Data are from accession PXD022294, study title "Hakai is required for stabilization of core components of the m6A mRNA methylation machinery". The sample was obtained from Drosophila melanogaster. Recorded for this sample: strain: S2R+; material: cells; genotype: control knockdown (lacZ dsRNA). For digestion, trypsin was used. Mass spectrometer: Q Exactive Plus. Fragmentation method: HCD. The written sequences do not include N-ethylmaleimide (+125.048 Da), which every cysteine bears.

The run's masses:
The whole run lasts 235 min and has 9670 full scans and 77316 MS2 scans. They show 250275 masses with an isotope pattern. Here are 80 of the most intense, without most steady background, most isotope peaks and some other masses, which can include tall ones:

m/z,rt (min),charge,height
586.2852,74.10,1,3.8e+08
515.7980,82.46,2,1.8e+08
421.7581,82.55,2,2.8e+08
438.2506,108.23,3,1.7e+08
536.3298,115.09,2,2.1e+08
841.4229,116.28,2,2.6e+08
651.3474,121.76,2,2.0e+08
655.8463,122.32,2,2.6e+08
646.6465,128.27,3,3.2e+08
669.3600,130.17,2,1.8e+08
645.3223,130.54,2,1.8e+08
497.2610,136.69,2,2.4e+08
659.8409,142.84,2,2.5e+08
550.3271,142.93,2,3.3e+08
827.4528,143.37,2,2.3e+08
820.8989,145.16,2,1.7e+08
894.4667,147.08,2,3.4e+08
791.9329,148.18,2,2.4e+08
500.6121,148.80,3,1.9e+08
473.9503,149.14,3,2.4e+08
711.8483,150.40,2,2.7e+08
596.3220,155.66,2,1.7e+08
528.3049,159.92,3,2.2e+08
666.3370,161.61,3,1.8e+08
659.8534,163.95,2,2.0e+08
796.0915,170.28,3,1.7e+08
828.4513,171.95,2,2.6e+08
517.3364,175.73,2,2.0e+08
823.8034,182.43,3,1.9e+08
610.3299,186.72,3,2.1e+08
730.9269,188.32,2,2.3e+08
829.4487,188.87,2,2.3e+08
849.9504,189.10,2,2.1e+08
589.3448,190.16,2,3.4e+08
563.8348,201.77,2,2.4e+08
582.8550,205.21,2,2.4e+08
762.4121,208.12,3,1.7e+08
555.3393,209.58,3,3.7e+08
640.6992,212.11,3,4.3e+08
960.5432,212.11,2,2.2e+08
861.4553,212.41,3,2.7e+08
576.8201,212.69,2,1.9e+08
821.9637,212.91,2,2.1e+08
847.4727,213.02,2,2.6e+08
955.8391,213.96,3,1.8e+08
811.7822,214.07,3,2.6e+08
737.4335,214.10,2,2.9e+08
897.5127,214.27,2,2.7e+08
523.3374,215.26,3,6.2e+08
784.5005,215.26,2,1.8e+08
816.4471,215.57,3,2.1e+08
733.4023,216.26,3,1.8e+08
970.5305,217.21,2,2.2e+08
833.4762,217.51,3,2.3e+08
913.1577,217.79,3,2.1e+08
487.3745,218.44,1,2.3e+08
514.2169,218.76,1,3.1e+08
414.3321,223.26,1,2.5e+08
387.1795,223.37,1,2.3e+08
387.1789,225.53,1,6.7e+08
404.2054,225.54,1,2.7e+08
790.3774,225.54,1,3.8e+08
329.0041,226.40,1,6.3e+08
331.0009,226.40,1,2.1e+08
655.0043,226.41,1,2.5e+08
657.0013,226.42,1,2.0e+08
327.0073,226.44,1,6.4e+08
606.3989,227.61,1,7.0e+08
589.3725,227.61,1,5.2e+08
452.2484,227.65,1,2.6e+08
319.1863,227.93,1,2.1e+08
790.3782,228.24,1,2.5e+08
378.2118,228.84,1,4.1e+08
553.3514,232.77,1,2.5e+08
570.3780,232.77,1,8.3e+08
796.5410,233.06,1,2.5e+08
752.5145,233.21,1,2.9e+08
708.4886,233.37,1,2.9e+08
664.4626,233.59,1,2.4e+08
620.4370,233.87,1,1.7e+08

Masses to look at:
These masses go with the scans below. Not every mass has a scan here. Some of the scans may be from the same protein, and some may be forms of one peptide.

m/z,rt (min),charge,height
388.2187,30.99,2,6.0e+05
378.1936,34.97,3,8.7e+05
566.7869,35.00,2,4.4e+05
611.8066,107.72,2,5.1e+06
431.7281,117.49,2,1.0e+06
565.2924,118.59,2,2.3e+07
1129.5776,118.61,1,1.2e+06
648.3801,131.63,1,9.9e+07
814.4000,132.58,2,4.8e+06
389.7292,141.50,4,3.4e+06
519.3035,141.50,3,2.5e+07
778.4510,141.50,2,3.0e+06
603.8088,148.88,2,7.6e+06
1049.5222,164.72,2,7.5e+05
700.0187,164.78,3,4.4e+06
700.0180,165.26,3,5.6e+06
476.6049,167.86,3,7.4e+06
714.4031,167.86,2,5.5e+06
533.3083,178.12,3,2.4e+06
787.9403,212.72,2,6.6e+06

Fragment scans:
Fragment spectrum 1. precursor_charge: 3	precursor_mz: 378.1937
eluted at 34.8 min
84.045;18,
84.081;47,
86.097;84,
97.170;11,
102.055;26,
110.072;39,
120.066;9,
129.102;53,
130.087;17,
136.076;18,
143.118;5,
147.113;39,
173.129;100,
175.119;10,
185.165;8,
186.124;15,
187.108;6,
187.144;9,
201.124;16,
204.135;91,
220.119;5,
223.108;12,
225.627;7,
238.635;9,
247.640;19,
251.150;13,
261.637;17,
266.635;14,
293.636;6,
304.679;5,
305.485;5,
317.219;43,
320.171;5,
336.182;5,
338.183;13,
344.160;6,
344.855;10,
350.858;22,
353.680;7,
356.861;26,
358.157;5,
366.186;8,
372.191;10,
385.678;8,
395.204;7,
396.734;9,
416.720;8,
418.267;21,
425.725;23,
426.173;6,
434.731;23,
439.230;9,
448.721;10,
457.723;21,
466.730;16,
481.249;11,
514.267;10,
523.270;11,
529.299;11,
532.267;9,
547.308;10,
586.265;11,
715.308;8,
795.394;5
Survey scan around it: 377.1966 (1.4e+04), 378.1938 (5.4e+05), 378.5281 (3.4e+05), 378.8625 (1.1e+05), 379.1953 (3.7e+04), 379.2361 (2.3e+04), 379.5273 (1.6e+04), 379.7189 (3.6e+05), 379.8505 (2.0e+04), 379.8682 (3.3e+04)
Rank 1: SLHTM[Oxidation]ETIGK
Match confidence: 99%
Next best: none in contention
Annotation:
- imm. E-18, 84.05
- imm. K-17, 84.08
- imm. L/I, 86.10
- imm. E, 102.06
- imm. H, 110.07
- y1-18, 129.10
- y1-17, 130.09
- y1, 147.11
- a2, 173.13
- y2-18, 186.12
- y2-17, 187.11
- b2, 201.12
- y2, 204.14
- b4^2+, 220.12
- int. LH, 251.15
- b5^2+, 293.64
- y3, 317.22
- b3-18, 320.17
- b3, 338.18
- prec-64^3+, 356.86
- b6^2+, 358.16
- prec-18^3+, 372.19
- y4, 418.27
- y8-64^2+, 434.73
- b4, 439.23
- y8-18^2+, 457.72
- y8^2+, 466.73
- y9-18^2+, 514.27
- y9^2+, 523.27
- y5-18, 529.30
- y5, 547.31
- b5, 586.27
- b6, 715.31
- y7, 795.39

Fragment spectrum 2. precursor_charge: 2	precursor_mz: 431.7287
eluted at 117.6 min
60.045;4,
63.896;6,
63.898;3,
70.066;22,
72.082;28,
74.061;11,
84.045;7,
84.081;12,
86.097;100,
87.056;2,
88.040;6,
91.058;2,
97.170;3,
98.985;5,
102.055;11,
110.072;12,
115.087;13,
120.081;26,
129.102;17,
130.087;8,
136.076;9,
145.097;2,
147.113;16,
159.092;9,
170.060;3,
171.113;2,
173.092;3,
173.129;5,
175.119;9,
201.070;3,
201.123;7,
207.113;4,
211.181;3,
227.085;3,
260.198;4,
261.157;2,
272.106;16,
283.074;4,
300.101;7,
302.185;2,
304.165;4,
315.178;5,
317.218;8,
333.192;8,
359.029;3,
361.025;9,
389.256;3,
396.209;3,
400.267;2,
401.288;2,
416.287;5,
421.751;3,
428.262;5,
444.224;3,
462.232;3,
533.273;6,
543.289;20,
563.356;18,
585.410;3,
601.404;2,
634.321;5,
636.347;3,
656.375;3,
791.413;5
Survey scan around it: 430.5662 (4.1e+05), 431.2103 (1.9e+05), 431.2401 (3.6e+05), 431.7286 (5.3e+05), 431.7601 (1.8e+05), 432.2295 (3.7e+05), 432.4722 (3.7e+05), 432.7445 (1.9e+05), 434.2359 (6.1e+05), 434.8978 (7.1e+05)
Rank 1: ACFVGIK
Match confidence: 99%
Next best: none in contention
Annotation:
- imm. V, 72.08
- imm. K-17, 84.08
- imm. L/I, 86.10
- imm. F, 120.08
- y1-18, 129.10
- y1-17, 130.09
- y1, 147.11
- int. GI, 171.11
- y2, 260.20
- a2, 272.11
- b2, 300.10
- int. FVG, 304.17
- y3, 317.22
- y6^2+, 396.21
- y4, 416.29
- y5, 563.36
- y6, 791.41

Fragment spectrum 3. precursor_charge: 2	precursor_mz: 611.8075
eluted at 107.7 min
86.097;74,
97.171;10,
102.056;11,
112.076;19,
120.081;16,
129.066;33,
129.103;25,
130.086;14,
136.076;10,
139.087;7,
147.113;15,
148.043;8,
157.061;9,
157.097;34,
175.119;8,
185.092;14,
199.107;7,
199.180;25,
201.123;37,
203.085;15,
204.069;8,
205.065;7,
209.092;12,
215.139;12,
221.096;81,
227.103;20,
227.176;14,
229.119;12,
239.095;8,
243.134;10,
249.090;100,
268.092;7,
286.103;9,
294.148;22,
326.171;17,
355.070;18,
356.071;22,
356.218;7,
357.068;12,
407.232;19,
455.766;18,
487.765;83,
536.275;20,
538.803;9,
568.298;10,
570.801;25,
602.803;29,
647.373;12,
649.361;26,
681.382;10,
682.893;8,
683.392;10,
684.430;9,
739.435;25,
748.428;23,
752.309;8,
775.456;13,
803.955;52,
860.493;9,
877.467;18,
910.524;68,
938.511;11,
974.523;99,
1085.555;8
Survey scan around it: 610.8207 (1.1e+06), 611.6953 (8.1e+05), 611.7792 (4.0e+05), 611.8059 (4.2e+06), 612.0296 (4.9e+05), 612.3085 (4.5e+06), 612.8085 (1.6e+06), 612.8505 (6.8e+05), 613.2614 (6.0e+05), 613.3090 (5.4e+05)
Rank 1: M[Oxidation]TPEVLELM[Oxidation]K
Match confidence: 99%
Next best: none in contention
Annotation:
- imm. L/I, 86.10
- imm. E, 102.06
- y1-18, 129.10
- y1-17, 130.09
- y1, 147.11
- b2-64, 185.09
- int. TP, 199.11
- int. EV-28, 201.12
- int. PE-18, 209.09
- int. LE-28, 215.14
- a2, 221.10
- int. PE, 227.10
- int. EV, 229.12
- int. LE, 243.13
- b2, 249.09
- y2, 294.15
- int. PEV, 326.17
- int. LEL, 356.22
- y3, 407.23
- y8-64^2+, 455.77
- y8^2+, 487.77
- y4, 536.28
- int. PEVLE, 568.30
- prec-18^2+, 602.80
- y5, 649.36
- int. PEVLEL, 681.38
- y6-64, 684.43
- y6, 748.43
- y7, 877.47
- y8-64, 910.52
- y8, 974.52

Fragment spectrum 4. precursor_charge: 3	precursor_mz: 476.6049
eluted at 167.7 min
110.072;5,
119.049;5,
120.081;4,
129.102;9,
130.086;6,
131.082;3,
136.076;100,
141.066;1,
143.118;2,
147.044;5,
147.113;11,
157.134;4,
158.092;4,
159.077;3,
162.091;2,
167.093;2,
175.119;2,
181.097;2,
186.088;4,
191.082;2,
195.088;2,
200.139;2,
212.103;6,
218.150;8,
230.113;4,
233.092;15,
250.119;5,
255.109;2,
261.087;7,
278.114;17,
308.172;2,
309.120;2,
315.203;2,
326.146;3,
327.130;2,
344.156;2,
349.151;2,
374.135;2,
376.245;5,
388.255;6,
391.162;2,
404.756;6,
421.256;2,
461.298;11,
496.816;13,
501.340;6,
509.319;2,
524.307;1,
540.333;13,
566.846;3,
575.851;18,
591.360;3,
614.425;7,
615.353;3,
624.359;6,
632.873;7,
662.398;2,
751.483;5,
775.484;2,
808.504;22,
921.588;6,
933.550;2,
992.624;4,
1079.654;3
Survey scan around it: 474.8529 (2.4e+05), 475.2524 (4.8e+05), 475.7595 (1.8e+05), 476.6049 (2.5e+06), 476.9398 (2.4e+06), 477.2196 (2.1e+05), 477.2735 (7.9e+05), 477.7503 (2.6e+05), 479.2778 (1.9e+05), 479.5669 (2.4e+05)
Rank 1: YNASAIGHLLGLAK
Match confidence: 99%
Next best: none in contention
Annotation:
- imm. H, 110.07
- y1-18, 129.10
- y1-17, 130.09
- int. AS-28, 131.08
- imm. Y, 136.08
- int. AS-18, 141.07
- y1, 147.11
- int. NA-28, 158.09
- int. AS, 159.08
- int. GH-28, 167.09
- int. NA, 186.09
- int. GH, 195.09
- y2-18, 200.14
- int. ASA-18, 212.10
- y2, 218.15
- int. ASA, 230.11
- a2, 250.12
- b2-17, 261.09
- b2, 278.11
- int. IGH, 308.17
- int. NASA, 344.16
- b3, 349.15
- y7^2+, 376.25
- y4, 388.26
- y8^2+, 404.76
- int. IGHL, 421.26
- y9^2+, 461.30
- y10^2+, 496.82
- y5, 501.34
- y11^2+, 540.33
- y12-18^2+, 566.85
- y12^2+, 575.85
- y6, 614.43
- y13-17^2+, 624.36
- y13^2+, 632.87
- y7, 751.48
- y8, 808.50
- y9, 921.59
- y10, 992.62
- y11, 1079.65

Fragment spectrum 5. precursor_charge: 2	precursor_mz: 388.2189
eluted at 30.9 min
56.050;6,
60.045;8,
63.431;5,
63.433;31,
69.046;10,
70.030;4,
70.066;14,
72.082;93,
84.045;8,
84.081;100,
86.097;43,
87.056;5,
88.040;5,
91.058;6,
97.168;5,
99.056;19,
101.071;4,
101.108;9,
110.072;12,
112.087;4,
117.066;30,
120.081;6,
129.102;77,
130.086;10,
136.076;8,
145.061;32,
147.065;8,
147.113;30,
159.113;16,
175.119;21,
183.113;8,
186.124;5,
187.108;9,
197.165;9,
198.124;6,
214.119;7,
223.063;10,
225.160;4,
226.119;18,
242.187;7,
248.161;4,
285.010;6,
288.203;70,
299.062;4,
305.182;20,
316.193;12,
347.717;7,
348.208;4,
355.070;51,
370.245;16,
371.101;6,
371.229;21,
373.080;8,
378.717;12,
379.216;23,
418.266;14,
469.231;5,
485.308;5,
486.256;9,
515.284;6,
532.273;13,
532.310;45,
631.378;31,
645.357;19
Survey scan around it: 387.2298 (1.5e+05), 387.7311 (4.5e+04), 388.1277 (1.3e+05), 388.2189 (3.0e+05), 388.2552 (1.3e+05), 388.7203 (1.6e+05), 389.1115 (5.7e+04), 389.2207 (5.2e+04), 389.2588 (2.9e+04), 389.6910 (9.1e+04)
Rank 1: GSVNLGTK
Match confidence: 99%
Next best: none in contention
Annotation:
- imm. S, 60.05
- imm. V, 72.08
- imm. K-17, 84.08
- imm. L/I, 86.10
- imm. N, 87.06
- imm. K, 101.11
- a2, 117.07
- y1-18, 129.10
- y1-17, 130.09
- b2, 145.06
- y1, 147.11
- b3-18, 226.12
- y2, 248.16
- y3, 305.18
- y6^2+, 316.19
- prec-18^2+, 379.22
- y4, 418.27
- y5-17, 515.28
- y5, 532.31
- y6, 631.38

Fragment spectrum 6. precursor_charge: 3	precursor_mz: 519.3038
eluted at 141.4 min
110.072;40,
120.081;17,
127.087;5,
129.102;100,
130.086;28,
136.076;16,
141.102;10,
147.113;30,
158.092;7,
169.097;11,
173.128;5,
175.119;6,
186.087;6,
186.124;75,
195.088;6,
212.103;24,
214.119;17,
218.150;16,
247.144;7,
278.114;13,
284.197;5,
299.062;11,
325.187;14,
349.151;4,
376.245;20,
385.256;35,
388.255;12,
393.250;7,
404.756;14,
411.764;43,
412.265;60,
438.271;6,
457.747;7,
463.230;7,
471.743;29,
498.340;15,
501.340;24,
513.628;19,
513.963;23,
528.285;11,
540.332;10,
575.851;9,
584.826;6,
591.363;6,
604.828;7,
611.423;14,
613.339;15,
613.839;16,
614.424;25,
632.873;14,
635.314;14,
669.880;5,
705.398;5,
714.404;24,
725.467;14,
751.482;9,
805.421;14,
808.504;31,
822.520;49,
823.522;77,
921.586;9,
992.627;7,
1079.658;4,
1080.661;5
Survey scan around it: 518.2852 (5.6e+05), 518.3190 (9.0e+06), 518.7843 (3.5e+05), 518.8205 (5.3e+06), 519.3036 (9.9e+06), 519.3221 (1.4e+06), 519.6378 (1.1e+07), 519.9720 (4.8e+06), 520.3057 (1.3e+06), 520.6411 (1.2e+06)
Relative to scan 4, the neutral mass is about 128.10 Da heavier. Recurring here: that scan's y8, y8^2+, y9, y10, y11, y11^2+, y12^2+ and y13^2+.
Rank 1: KYNASAIGHLLGLAK
Match confidence: 99%
Next best: none in contention
Annotation:
- imm. H, 110.07
- y1-18, 129.10
- y1-17, 130.09
- imm. Y, 136.08
- y1, 147.11
- y2, 218.15
- int. LLG, 284.20
- int. YNA, 349.15
- y7^2+, 376.25
- y4, 388.26
- y8^2+, 404.76
- b9-17^2+, 463.23
- b9^2+, 471.74
- y5, 501.34
- prec-17^3+, 513.63
- prec-17^3+ iso1, 513.96
- b10^2+, 528.29
- y11^2+, 540.33
- y12^2+, 575.85
- b11^2+, 584.83
- b12-17^2+, 604.83
- b12^2+, 613.34
- b12^2+ iso1, 613.84
- y6, 614.42
- y13^2+, 632.87
- b6, 635.31
- b13^2+, 669.88
- b14^2+, 705.40
- y14^2+, 714.40
- y7, 751.48
- b8, 805.42
- y8, 808.50
- y9, 921.59
- y10, 992.63
- y11, 1079.66
- y11 iso1, 1080.66

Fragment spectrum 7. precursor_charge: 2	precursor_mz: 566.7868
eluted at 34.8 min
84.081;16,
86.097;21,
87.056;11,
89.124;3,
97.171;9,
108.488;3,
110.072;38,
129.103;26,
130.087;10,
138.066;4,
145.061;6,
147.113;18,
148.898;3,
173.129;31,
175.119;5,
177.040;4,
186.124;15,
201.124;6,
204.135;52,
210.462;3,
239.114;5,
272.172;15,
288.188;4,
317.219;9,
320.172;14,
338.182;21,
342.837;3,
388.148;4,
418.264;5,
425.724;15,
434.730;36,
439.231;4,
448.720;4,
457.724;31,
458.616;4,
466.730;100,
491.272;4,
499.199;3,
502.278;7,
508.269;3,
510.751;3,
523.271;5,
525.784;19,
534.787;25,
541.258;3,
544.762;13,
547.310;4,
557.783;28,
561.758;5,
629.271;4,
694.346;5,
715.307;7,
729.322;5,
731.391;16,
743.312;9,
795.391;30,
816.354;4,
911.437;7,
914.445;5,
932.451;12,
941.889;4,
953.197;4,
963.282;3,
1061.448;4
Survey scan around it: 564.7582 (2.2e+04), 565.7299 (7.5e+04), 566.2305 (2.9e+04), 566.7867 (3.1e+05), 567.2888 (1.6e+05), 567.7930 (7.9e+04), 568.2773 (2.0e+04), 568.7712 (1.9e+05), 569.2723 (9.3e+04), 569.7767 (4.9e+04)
Same neutral mass as scan 1, in a different charge state and at about the same time. Shared peaks include scan 1's y1, y2, y3, y4, y5, y7, y8^2+ and y9^2+.
Rank 1: SLHTM[Oxidation]ETIGK
Match confidence: 99%
Next best: none in contention
Annotation:
- imm. K-17, 84.08
- imm. L/I, 86.10
- imm. H, 110.07
- y1-18, 129.10
- y1-17, 130.09
- y1, 147.11
- a2, 173.13
- y2-18, 186.12
- b2, 201.12
- y2, 204.14
- int. HT, 239.11
- y3, 317.22
- b3-18, 320.17
- b3, 338.18
- y4, 418.26
- y8-64^2+, 434.73
- b4, 439.23
- y8-18^2+, 457.72
- y8^2+, 466.73
- y9-64^2+, 491.27
- y9^2+, 523.27
- prec-64^2+, 534.79
- y5, 547.31
- prec-18^2+, 557.78
- y6, 694.35
- b6, 715.31
- y7-64, 731.39
- y7, 795.39
- b7, 816.35
- b8-18, 911.44
- y8-18, 914.45
- y8, 932.45

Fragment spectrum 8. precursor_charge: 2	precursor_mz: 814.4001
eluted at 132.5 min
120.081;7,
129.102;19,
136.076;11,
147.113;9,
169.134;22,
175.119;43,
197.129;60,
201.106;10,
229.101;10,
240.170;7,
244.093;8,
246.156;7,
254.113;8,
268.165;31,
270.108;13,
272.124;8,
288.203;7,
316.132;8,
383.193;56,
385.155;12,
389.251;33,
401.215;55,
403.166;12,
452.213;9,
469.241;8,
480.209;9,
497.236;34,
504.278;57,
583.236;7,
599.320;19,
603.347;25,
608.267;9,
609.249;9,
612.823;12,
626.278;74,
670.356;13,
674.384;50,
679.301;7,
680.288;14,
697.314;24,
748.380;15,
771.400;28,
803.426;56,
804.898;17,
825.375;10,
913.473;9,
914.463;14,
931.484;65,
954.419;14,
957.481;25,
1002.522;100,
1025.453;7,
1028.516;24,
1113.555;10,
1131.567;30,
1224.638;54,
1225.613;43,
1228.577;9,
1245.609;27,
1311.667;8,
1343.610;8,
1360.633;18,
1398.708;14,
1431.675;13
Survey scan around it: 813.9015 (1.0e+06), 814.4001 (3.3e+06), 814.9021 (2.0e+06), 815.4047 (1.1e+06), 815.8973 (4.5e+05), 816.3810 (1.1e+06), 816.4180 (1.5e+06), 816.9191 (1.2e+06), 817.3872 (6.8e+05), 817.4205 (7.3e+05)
Rank 1: [Delta:H(2)C(2)]-LGADNEAQEAVDTLR
Match confidence: 80%
Next best: none in contention
Annotation:
- a2, 169.13
- y1, 175.12
- b2, 197.13
- a3, 240.17
- int. NE, 244.09
- b3, 268.17
- y2, 288.20
- b4, 383.19
- y3, 389.25
- a5, 469.24
- b5-17, 480.21
- b5, 497.24
- y4, 504.28
- y5, 603.35
- b6-18, 608.27
- b6-17, 609.25
- b6, 626.28
- y6, 674.38
- b7-18, 679.30
- b7-17, 680.29
- b7, 697.31
- y7, 803.43
- b8, 825.38
- y8-18, 913.47
- y8-17, 914.46
- y8, 931.48
- b9, 954.42
- y9, 1002.52
- b10, 1025.45
- y10-18, 1113.56
- y10, 1131.57
- y11-17, 1228.58
- y11, 1245.61
- y12-17, 1343.61
- y12, 1360.63
- y13, 1431.68

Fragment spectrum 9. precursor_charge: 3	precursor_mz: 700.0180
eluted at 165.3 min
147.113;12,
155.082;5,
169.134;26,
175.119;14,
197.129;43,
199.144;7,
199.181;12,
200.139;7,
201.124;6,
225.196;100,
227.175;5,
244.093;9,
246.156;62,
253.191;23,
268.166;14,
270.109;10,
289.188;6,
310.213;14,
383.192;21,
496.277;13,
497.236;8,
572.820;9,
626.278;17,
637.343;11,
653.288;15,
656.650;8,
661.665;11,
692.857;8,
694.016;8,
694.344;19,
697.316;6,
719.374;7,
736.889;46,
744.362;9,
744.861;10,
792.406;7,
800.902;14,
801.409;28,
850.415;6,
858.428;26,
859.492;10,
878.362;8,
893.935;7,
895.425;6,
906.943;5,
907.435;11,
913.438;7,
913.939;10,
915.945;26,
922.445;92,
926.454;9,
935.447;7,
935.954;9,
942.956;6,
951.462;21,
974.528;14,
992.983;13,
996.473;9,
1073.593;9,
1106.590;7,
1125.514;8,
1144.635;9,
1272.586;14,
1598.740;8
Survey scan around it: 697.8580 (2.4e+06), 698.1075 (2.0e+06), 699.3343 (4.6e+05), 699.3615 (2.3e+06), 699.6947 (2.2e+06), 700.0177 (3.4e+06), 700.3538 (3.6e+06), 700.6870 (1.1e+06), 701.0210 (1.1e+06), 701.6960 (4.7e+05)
Rank 1: [Delta:H(2)C(2)]-LGADNEAQEAVDTLRAEAAK
Match confidence: 80%
Next best: none in contention
Annotation:
- y1, 147.11
- a2, 169.13
- b2, 197.13
- y2-18, 200.14
- y2-17, 201.12
- int. NE, 244.09
- b3, 268.17
- y3, 289.19
- b4, 383.19
- b5, 497.24
- y11^2+, 572.82
- b6, 626.28
- y12^2+, 637.34
- y13-17^2+, 692.86
- prec-18^3+, 694.02
- prec-17^3+, 694.34
- b7, 697.32
- y14^2+, 736.89
- y15-18^2+, 792.41
- y15^2+, 801.41
- y16^2+, 858.43
- y17-18^2+, 906.94
- y17-17^2+, 907.44
- y17^2+, 915.95
- y18-17^2+, 942.96
- y18^2+, 951.46
- y9, 974.53
- y10, 1073.59
- y11, 1144.64

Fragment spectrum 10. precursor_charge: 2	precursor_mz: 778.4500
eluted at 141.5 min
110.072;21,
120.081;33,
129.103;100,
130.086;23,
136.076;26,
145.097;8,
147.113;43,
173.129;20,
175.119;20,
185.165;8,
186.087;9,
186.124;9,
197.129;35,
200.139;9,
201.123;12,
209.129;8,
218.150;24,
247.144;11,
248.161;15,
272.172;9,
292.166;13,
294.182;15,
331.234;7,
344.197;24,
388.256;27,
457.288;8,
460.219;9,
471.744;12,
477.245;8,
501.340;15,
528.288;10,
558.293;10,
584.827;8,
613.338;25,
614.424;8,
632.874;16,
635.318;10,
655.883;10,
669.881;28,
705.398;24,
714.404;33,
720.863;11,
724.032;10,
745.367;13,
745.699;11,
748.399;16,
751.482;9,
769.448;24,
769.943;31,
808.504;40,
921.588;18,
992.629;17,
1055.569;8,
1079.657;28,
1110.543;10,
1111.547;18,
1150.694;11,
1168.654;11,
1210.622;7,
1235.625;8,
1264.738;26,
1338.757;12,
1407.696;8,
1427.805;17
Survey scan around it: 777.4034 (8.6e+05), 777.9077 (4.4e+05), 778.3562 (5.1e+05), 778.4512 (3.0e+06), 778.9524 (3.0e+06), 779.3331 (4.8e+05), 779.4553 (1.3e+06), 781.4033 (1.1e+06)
The same neutral mass as scan 6, at another charge and at about the same time. Recurring here: scan 6's y6, y7, y8, y9, y10, y11, y13^2+ and y14^2+.
Rank 1: KYNASAIGHLLGLAK
Match confidence: 99%
Next best: none in contention
Annotation:
- imm. H, 110.07
- y1-18, 129.10
- y1-17, 130.09
- imm. Y, 136.08
- y1, 147.11
- int. NA, 186.09
- y2-18, 200.14
- y2-17, 201.12
- y2, 218.15
- b2, 292.17
- y3, 331.23
- y4, 388.26
- b4-17, 460.22
- b9^2+, 471.74
- b4, 477.25
- y5, 501.34
- b10^2+, 528.29
- b11^2+, 584.83
- b12^2+, 613.34
- y6, 614.42
- y13^2+, 632.87
- b6, 635.32
- b13^2+, 669.88
- b14^2+, 705.40
- y14^2+, 714.40
- b7, 748.40
- y7, 751.48
- prec-18^2+, 769.45
- prec-17^2+, 769.94
- y8, 808.50
- y9, 921.59
- y10, 992.63
- b10, 1055.57
- y11, 1079.66
- y12, 1150.69
- b11, 1168.65
- y13, 1264.74
- b13, 1338.76
- y14, 1427.81

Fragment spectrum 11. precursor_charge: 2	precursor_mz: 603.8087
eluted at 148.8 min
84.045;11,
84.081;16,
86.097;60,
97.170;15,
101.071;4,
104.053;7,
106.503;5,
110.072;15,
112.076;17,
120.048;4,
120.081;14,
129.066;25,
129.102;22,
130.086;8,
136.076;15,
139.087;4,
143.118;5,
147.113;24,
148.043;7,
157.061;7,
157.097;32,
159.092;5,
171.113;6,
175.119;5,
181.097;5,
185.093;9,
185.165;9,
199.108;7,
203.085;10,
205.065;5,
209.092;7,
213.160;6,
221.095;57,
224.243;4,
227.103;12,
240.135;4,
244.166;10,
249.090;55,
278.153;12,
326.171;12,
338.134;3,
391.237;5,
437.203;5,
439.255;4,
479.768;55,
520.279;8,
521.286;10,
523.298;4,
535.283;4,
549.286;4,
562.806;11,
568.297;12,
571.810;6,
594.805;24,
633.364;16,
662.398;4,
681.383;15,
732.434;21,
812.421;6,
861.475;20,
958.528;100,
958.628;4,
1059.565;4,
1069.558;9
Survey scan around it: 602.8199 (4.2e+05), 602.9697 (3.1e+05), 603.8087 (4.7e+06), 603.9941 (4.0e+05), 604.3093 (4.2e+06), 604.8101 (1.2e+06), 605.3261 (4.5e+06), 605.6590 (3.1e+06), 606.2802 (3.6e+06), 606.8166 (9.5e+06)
Against scan 3, this peptide measures about 16.00 Da lighter. Recurring here: scan 3's b2 and y1. Moved by the same mass: scan 3's y2 to 278.15, y3 to 391.24, y4 to 520.28, y5 to 633.36, y6 to 732.43.
Rank 1: M[Oxidation]TPEVLELMK
Match confidence: 99%
Next best: none in contention
Annotation:
- imm. E-18, 84.05
- imm. K-17, 84.08
- imm. L/I, 86.10
- imm. M, 104.05
- a1, 120.05
- y1-18, 129.10
- y1-17, 130.09
- y1, 147.11
- int. TP-28, 171.11
- int. TP-18, 181.10
- b2-64, 185.09
- int. VL-28, 185.17
- int. TP, 199.11
- int. PE-18, 209.09
- int. VL, 213.16
- a2, 221.10
- int. PE, 227.10
- b2, 249.09
- y2, 278.15
- int. PEV, 326.17
- y3, 391.24
- int. PEVL, 439.26
- y8^2+, 479.77
- y4, 520.28
- y9-18^2+, 521.29
- int. PEVLE, 568.30
- prec-64^2+, 571.81
- prec-18^2+, 594.81
- y5, 633.36
- int. PEVLEL, 681.38
- y6, 732.43
- y7, 861.48
- y8, 958.53

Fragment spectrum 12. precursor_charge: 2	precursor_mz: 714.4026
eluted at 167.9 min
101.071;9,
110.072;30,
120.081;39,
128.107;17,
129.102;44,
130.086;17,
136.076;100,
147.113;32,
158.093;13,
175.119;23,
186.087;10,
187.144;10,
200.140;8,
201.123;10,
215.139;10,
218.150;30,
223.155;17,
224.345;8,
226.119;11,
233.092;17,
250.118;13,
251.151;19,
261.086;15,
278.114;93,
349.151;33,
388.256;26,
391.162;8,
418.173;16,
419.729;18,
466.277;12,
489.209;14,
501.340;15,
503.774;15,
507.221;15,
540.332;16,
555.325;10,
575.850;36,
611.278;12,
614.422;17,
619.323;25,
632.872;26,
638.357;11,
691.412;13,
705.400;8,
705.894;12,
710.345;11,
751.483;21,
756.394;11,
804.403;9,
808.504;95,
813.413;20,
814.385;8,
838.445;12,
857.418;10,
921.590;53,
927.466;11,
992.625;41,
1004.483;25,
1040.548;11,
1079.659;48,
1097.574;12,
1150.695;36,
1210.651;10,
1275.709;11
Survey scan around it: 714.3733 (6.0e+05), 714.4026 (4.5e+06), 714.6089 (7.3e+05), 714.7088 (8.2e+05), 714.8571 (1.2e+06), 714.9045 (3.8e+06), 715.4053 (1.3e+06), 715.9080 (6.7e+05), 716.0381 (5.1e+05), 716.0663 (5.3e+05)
Same neutral mass as scan 4, at another charge and at about the same time. The peaks in common include scan 4's y7, y8, y9, y10, y11, y11^2+, y12^2+ and y13^2+.
Rank 1: YNASAIGHLLGLAK
Match confidence: 99%
Next best: none in contention
Annotation:
- imm. H, 110.07
- y1-18, 129.10
- y1-17, 130.09
- imm. Y, 136.08
- y1, 147.11
- int. NA-28, 158.09
- int. NA, 186.09
- y2-18, 200.14
- y2-17, 201.12
- y2, 218.15
- int. HL-28, 223.16
- a2, 250.12
- int. HL, 251.15
- b2-17, 261.09
- b2, 278.11
- b3, 349.15
- y4, 388.26
- b4-18, 418.17
- b5-18, 489.21
- y5, 501.34
- b5, 507.22
- y11^2+, 540.33
- y12^2+, 575.85
- y6, 614.42
- y13^2+, 632.87
- prec-18^2+, 705.40
- prec-17^2+, 705.89
- y7, 751.48
- y8, 808.50
- b8, 814.39
- y9, 921.59
- b9, 927.47
- y10, 992.63
- b10, 1040.55
- y11, 1079.66
- b11, 1097.57
- y12, 1150.70
- b12, 1210.65

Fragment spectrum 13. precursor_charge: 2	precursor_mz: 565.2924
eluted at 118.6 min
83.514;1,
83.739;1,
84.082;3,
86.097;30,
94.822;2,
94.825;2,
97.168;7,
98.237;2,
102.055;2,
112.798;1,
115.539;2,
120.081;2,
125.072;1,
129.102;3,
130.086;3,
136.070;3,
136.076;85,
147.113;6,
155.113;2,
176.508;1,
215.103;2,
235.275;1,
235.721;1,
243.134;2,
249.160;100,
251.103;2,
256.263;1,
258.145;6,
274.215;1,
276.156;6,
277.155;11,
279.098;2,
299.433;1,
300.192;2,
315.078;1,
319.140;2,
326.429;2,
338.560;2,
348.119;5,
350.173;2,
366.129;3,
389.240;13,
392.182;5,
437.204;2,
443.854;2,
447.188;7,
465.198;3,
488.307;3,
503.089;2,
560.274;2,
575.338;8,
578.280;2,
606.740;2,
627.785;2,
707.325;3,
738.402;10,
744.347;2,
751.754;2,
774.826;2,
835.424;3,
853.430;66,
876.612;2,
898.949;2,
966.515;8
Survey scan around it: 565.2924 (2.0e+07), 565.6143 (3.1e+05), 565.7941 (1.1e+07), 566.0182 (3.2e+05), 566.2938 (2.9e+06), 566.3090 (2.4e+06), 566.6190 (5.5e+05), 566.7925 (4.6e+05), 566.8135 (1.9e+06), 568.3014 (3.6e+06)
Rank 1: YIDYSVLEK
Match confidence: 99%
Next best: none in contention
Annotation:
- imm. K-17, 84.08
- imm. L/I, 86.10
- imm. E, 102.06
- y1-18, 129.10
- y1-17, 130.09
- imm. Y, 136.08
- y1, 147.11
- int. LE, 243.13
- a2, 249.16
- int. YS, 251.10
- y2-18, 258.15
- y2, 276.16
- b2, 277.16
- int. DY, 279.10
- int. SVL, 300.19
- int. DYS-18, 348.12
- int. YSV, 350.17
- int. DYS, 366.13
- y3, 389.24
- b3, 392.18
- int. DYSV, 465.20
- y4, 488.31
- y5, 575.34
- y6, 738.40
- y7-18, 835.42
- y7, 853.43
- y8, 966.52

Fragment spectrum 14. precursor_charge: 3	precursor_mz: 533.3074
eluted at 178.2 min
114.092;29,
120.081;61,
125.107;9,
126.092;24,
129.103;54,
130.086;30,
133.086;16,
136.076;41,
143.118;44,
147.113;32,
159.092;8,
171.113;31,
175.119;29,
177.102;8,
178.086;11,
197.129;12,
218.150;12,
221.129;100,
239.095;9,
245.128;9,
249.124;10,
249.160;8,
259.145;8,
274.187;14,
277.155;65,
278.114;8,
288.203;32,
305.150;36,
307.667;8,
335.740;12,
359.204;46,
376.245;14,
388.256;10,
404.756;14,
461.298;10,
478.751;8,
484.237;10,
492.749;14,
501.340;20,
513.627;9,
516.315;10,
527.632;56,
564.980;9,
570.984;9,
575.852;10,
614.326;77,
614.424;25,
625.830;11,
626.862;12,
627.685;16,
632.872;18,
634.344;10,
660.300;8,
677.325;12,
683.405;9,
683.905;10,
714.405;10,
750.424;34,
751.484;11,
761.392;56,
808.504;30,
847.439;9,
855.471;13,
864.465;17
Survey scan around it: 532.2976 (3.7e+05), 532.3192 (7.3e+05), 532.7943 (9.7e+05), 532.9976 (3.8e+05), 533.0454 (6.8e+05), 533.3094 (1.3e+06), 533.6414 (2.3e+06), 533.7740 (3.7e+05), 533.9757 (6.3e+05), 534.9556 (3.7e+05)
Compared with scan 6, this peptide measures about 42.01 Da heavier. Shared peaks include that scan's y6, y7, y7^2+, y8, y8^2+, y12^2+, y13^2+ and y14^2+. Shifted by that mass, divided by the ion's charge: scan 6's b6 to 677.33, b8 to 847.44, b9^2+ to 492.75, b12^2+ to 634.34.
Rank 1: [Acetyl]-KYNASAIGHLLGLAK
Match confidence: 90%
Next best: none in contention
Annotation:
- y1-18, 129.10
- y1-17, 130.09
- imm. Y, 136.08
- a1, 143.12
- y1, 147.11
- b1, 171.11
- y2, 218.15
- y7^2+, 376.25
- y4, 388.26
- y8^2+, 404.76
- y9^2+, 461.30
- b9-17^2+, 484.24
- b9^2+, 492.75
- y5, 501.34
- prec-17^3+, 527.63
- y12^2+, 575.85
- y6, 614.42
- b12-17^2+, 625.83
- y13^2+, 632.87
- b12^2+, 634.34
- b6-17, 660.30
- b6, 677.33
- y14^2+, 714.41
- y7, 751.48
- y8, 808.50
- b8, 847.44

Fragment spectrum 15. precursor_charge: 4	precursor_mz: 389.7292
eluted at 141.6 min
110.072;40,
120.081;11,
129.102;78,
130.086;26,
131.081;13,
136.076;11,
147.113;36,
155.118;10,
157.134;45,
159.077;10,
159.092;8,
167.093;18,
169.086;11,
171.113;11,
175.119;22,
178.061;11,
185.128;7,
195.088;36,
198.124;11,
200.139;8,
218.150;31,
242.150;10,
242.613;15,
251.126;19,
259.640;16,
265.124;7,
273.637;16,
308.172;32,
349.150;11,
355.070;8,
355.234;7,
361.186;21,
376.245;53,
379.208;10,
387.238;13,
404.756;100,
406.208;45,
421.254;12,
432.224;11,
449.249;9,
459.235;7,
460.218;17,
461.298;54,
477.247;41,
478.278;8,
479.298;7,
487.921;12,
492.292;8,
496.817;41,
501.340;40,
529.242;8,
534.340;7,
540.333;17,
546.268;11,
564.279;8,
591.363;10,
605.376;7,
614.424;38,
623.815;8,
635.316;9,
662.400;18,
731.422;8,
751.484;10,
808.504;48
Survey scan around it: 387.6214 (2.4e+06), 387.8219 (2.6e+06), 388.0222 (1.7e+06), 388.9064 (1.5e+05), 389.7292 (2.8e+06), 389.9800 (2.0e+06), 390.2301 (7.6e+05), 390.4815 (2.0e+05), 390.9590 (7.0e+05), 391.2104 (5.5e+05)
Same neutral mass as scan 6, at another charge and at about the same time. Shared peaks include scan 6's y2, y5, y6, y7, y7^2+, y8, y8^2+ and y11^2+.
Rank 1: KYNASAIGHLLGLAK
Match confidence: 99%
Next best: none in contention
Annotation:
- imm. H, 110.07
- y1-18, 129.10
- y1-17, 130.09
- int. AS-28, 131.08
- imm. Y, 136.08
- y1, 147.11
- int. AI-28, 157.13
- int. AS, 159.08
- int. GH-28, 167.09
- int. IG, 171.11
- int. AI, 185.13
- int. GH, 195.09
- y2-18, 200.14
- y2, 218.15
- int. AIG, 242.15
- b5-18^2+, 273.64
- int. IGH, 308.17
- int. YNA, 349.15
- int. LGLA, 355.23
- y7^2+, 376.25
- int. AIGH, 379.21
- y8^2+, 404.76
- b3, 406.21
- int. IGHL, 421.25
- a4, 449.25
- b4-18, 459.24
- b4-17, 460.22
- y9^2+, 461.30
- b4, 477.25
- y10^2+, 496.82
- y5, 501.34
- y11^2+, 540.33
- b5-18, 546.27
- b5, 564.28
- y6, 614.42
- b6, 635.32
- y7, 751.48
- y8, 808.50

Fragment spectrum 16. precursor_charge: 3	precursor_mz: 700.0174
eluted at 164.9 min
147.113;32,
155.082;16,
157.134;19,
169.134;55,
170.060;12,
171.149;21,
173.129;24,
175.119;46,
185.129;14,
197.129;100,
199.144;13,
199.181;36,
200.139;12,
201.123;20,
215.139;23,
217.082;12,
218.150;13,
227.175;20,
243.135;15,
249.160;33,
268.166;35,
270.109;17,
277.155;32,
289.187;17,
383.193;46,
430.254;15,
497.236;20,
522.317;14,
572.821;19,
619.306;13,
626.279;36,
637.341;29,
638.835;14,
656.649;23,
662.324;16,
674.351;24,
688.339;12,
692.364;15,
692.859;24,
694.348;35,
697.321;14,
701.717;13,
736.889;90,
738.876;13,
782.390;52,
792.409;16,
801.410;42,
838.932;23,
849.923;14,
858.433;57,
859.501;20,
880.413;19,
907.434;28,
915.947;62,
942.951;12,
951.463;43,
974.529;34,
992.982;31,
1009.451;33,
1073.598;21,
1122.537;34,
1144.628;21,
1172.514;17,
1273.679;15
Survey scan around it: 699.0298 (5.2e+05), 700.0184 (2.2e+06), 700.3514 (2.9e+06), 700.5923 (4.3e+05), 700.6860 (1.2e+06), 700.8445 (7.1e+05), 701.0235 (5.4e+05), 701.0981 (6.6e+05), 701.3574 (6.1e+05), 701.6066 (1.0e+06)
Rank 1: [Delta:H(2)C(2)]-LGADNEAQEAVDTLRAEAAK
Match confidence: 85%
Next best: none in contention
Annotation:
- y1, 147.11
- a2, 169.13
- b2, 197.13
- y2-18, 200.14
- y2-17, 201.12
- int. TL, 215.14
- int. DT, 217.08
- y2, 218.15
- b3, 268.17
- y3, 289.19
- b4, 383.19
- y8^2+, 430.25
- b5, 497.24
- y11^2+, 572.82
- b6, 626.28
- y12^2+, 637.34
- y13-18^2+, 692.36
- y13-17^2+, 692.86
- prec-17^3+, 694.35
- b7, 697.32
- y14^2+, 736.89
- y15-18^2+, 792.41
- y15^2+, 801.41
- y16-17^2+, 849.92
- y16^2+, 858.43
- y8, 859.50
- y17-17^2+, 907.43
- y17^2+, 915.95
- y18-17^2+, 942.95
- y18^2+, 951.46
- y9, 974.53
- y10, 1073.60
- y11, 1144.63
- y12, 1273.68

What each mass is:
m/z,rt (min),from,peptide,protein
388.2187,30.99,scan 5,GSVNLGTK,CG8858
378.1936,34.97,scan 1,SLHTM[Oxidation]ETIGK,CG8858
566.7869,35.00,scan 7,SLHTM[Oxidation]ETIGK,CG8858
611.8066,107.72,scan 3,M[Oxidation]TPEVLELM[Oxidation]K,CG8858
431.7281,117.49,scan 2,ACFVGIK,CG8858
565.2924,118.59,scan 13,YIDYSVLEK,CG8858
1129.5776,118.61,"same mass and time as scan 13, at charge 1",YIDYSVLEK,CG8858
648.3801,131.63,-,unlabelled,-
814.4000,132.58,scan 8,[Delta:H(2)C(2)]-LGADNEAQEAVDTLR (uncertain),"CG8858, if the peptide is right"
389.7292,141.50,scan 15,KYNASAIGHLLGLAK,CG8858
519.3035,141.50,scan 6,KYNASAIGHLLGLAK,CG8858
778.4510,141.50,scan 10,KYNASAIGHLLGLAK,CG8858
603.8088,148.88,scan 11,M[Oxidation]TPEVLELMK,CG8858
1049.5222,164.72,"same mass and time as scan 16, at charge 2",[Delta:H(2)C(2)]-LGADNEAQEAVDTLRAEAAK,CG8858
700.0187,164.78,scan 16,[Delta:H(2)C(2)]-LGADNEAQEAVDTLRAEAAK,CG8858
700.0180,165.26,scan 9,[Delta:H(2)C(2)]-LGADNEAQEAVDTLRAEAAK (uncertain),"CG8858, if the peptide is right"
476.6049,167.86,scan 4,YNASAIGHLLGLAK,CG8858
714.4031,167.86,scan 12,YNASAIGHLLGLAK,CG8858
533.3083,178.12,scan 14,[Acetyl]-KYNASAIGHLLGLAK,CG8858
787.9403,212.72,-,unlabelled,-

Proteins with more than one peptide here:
- Scans 1, 2, 3, 4, 5, 6, 7, 10, 11, 12, 13, 14, 15 and 16: 8 peptides of Proteasome-associated protein ECM29 homolog (CG8858, Q9V677). These scans cover residues 1341-1370, 1374-1400, 1428-1434 and 1442-1456 of its 1890 residues. Scans 8 and 9 may belong here too.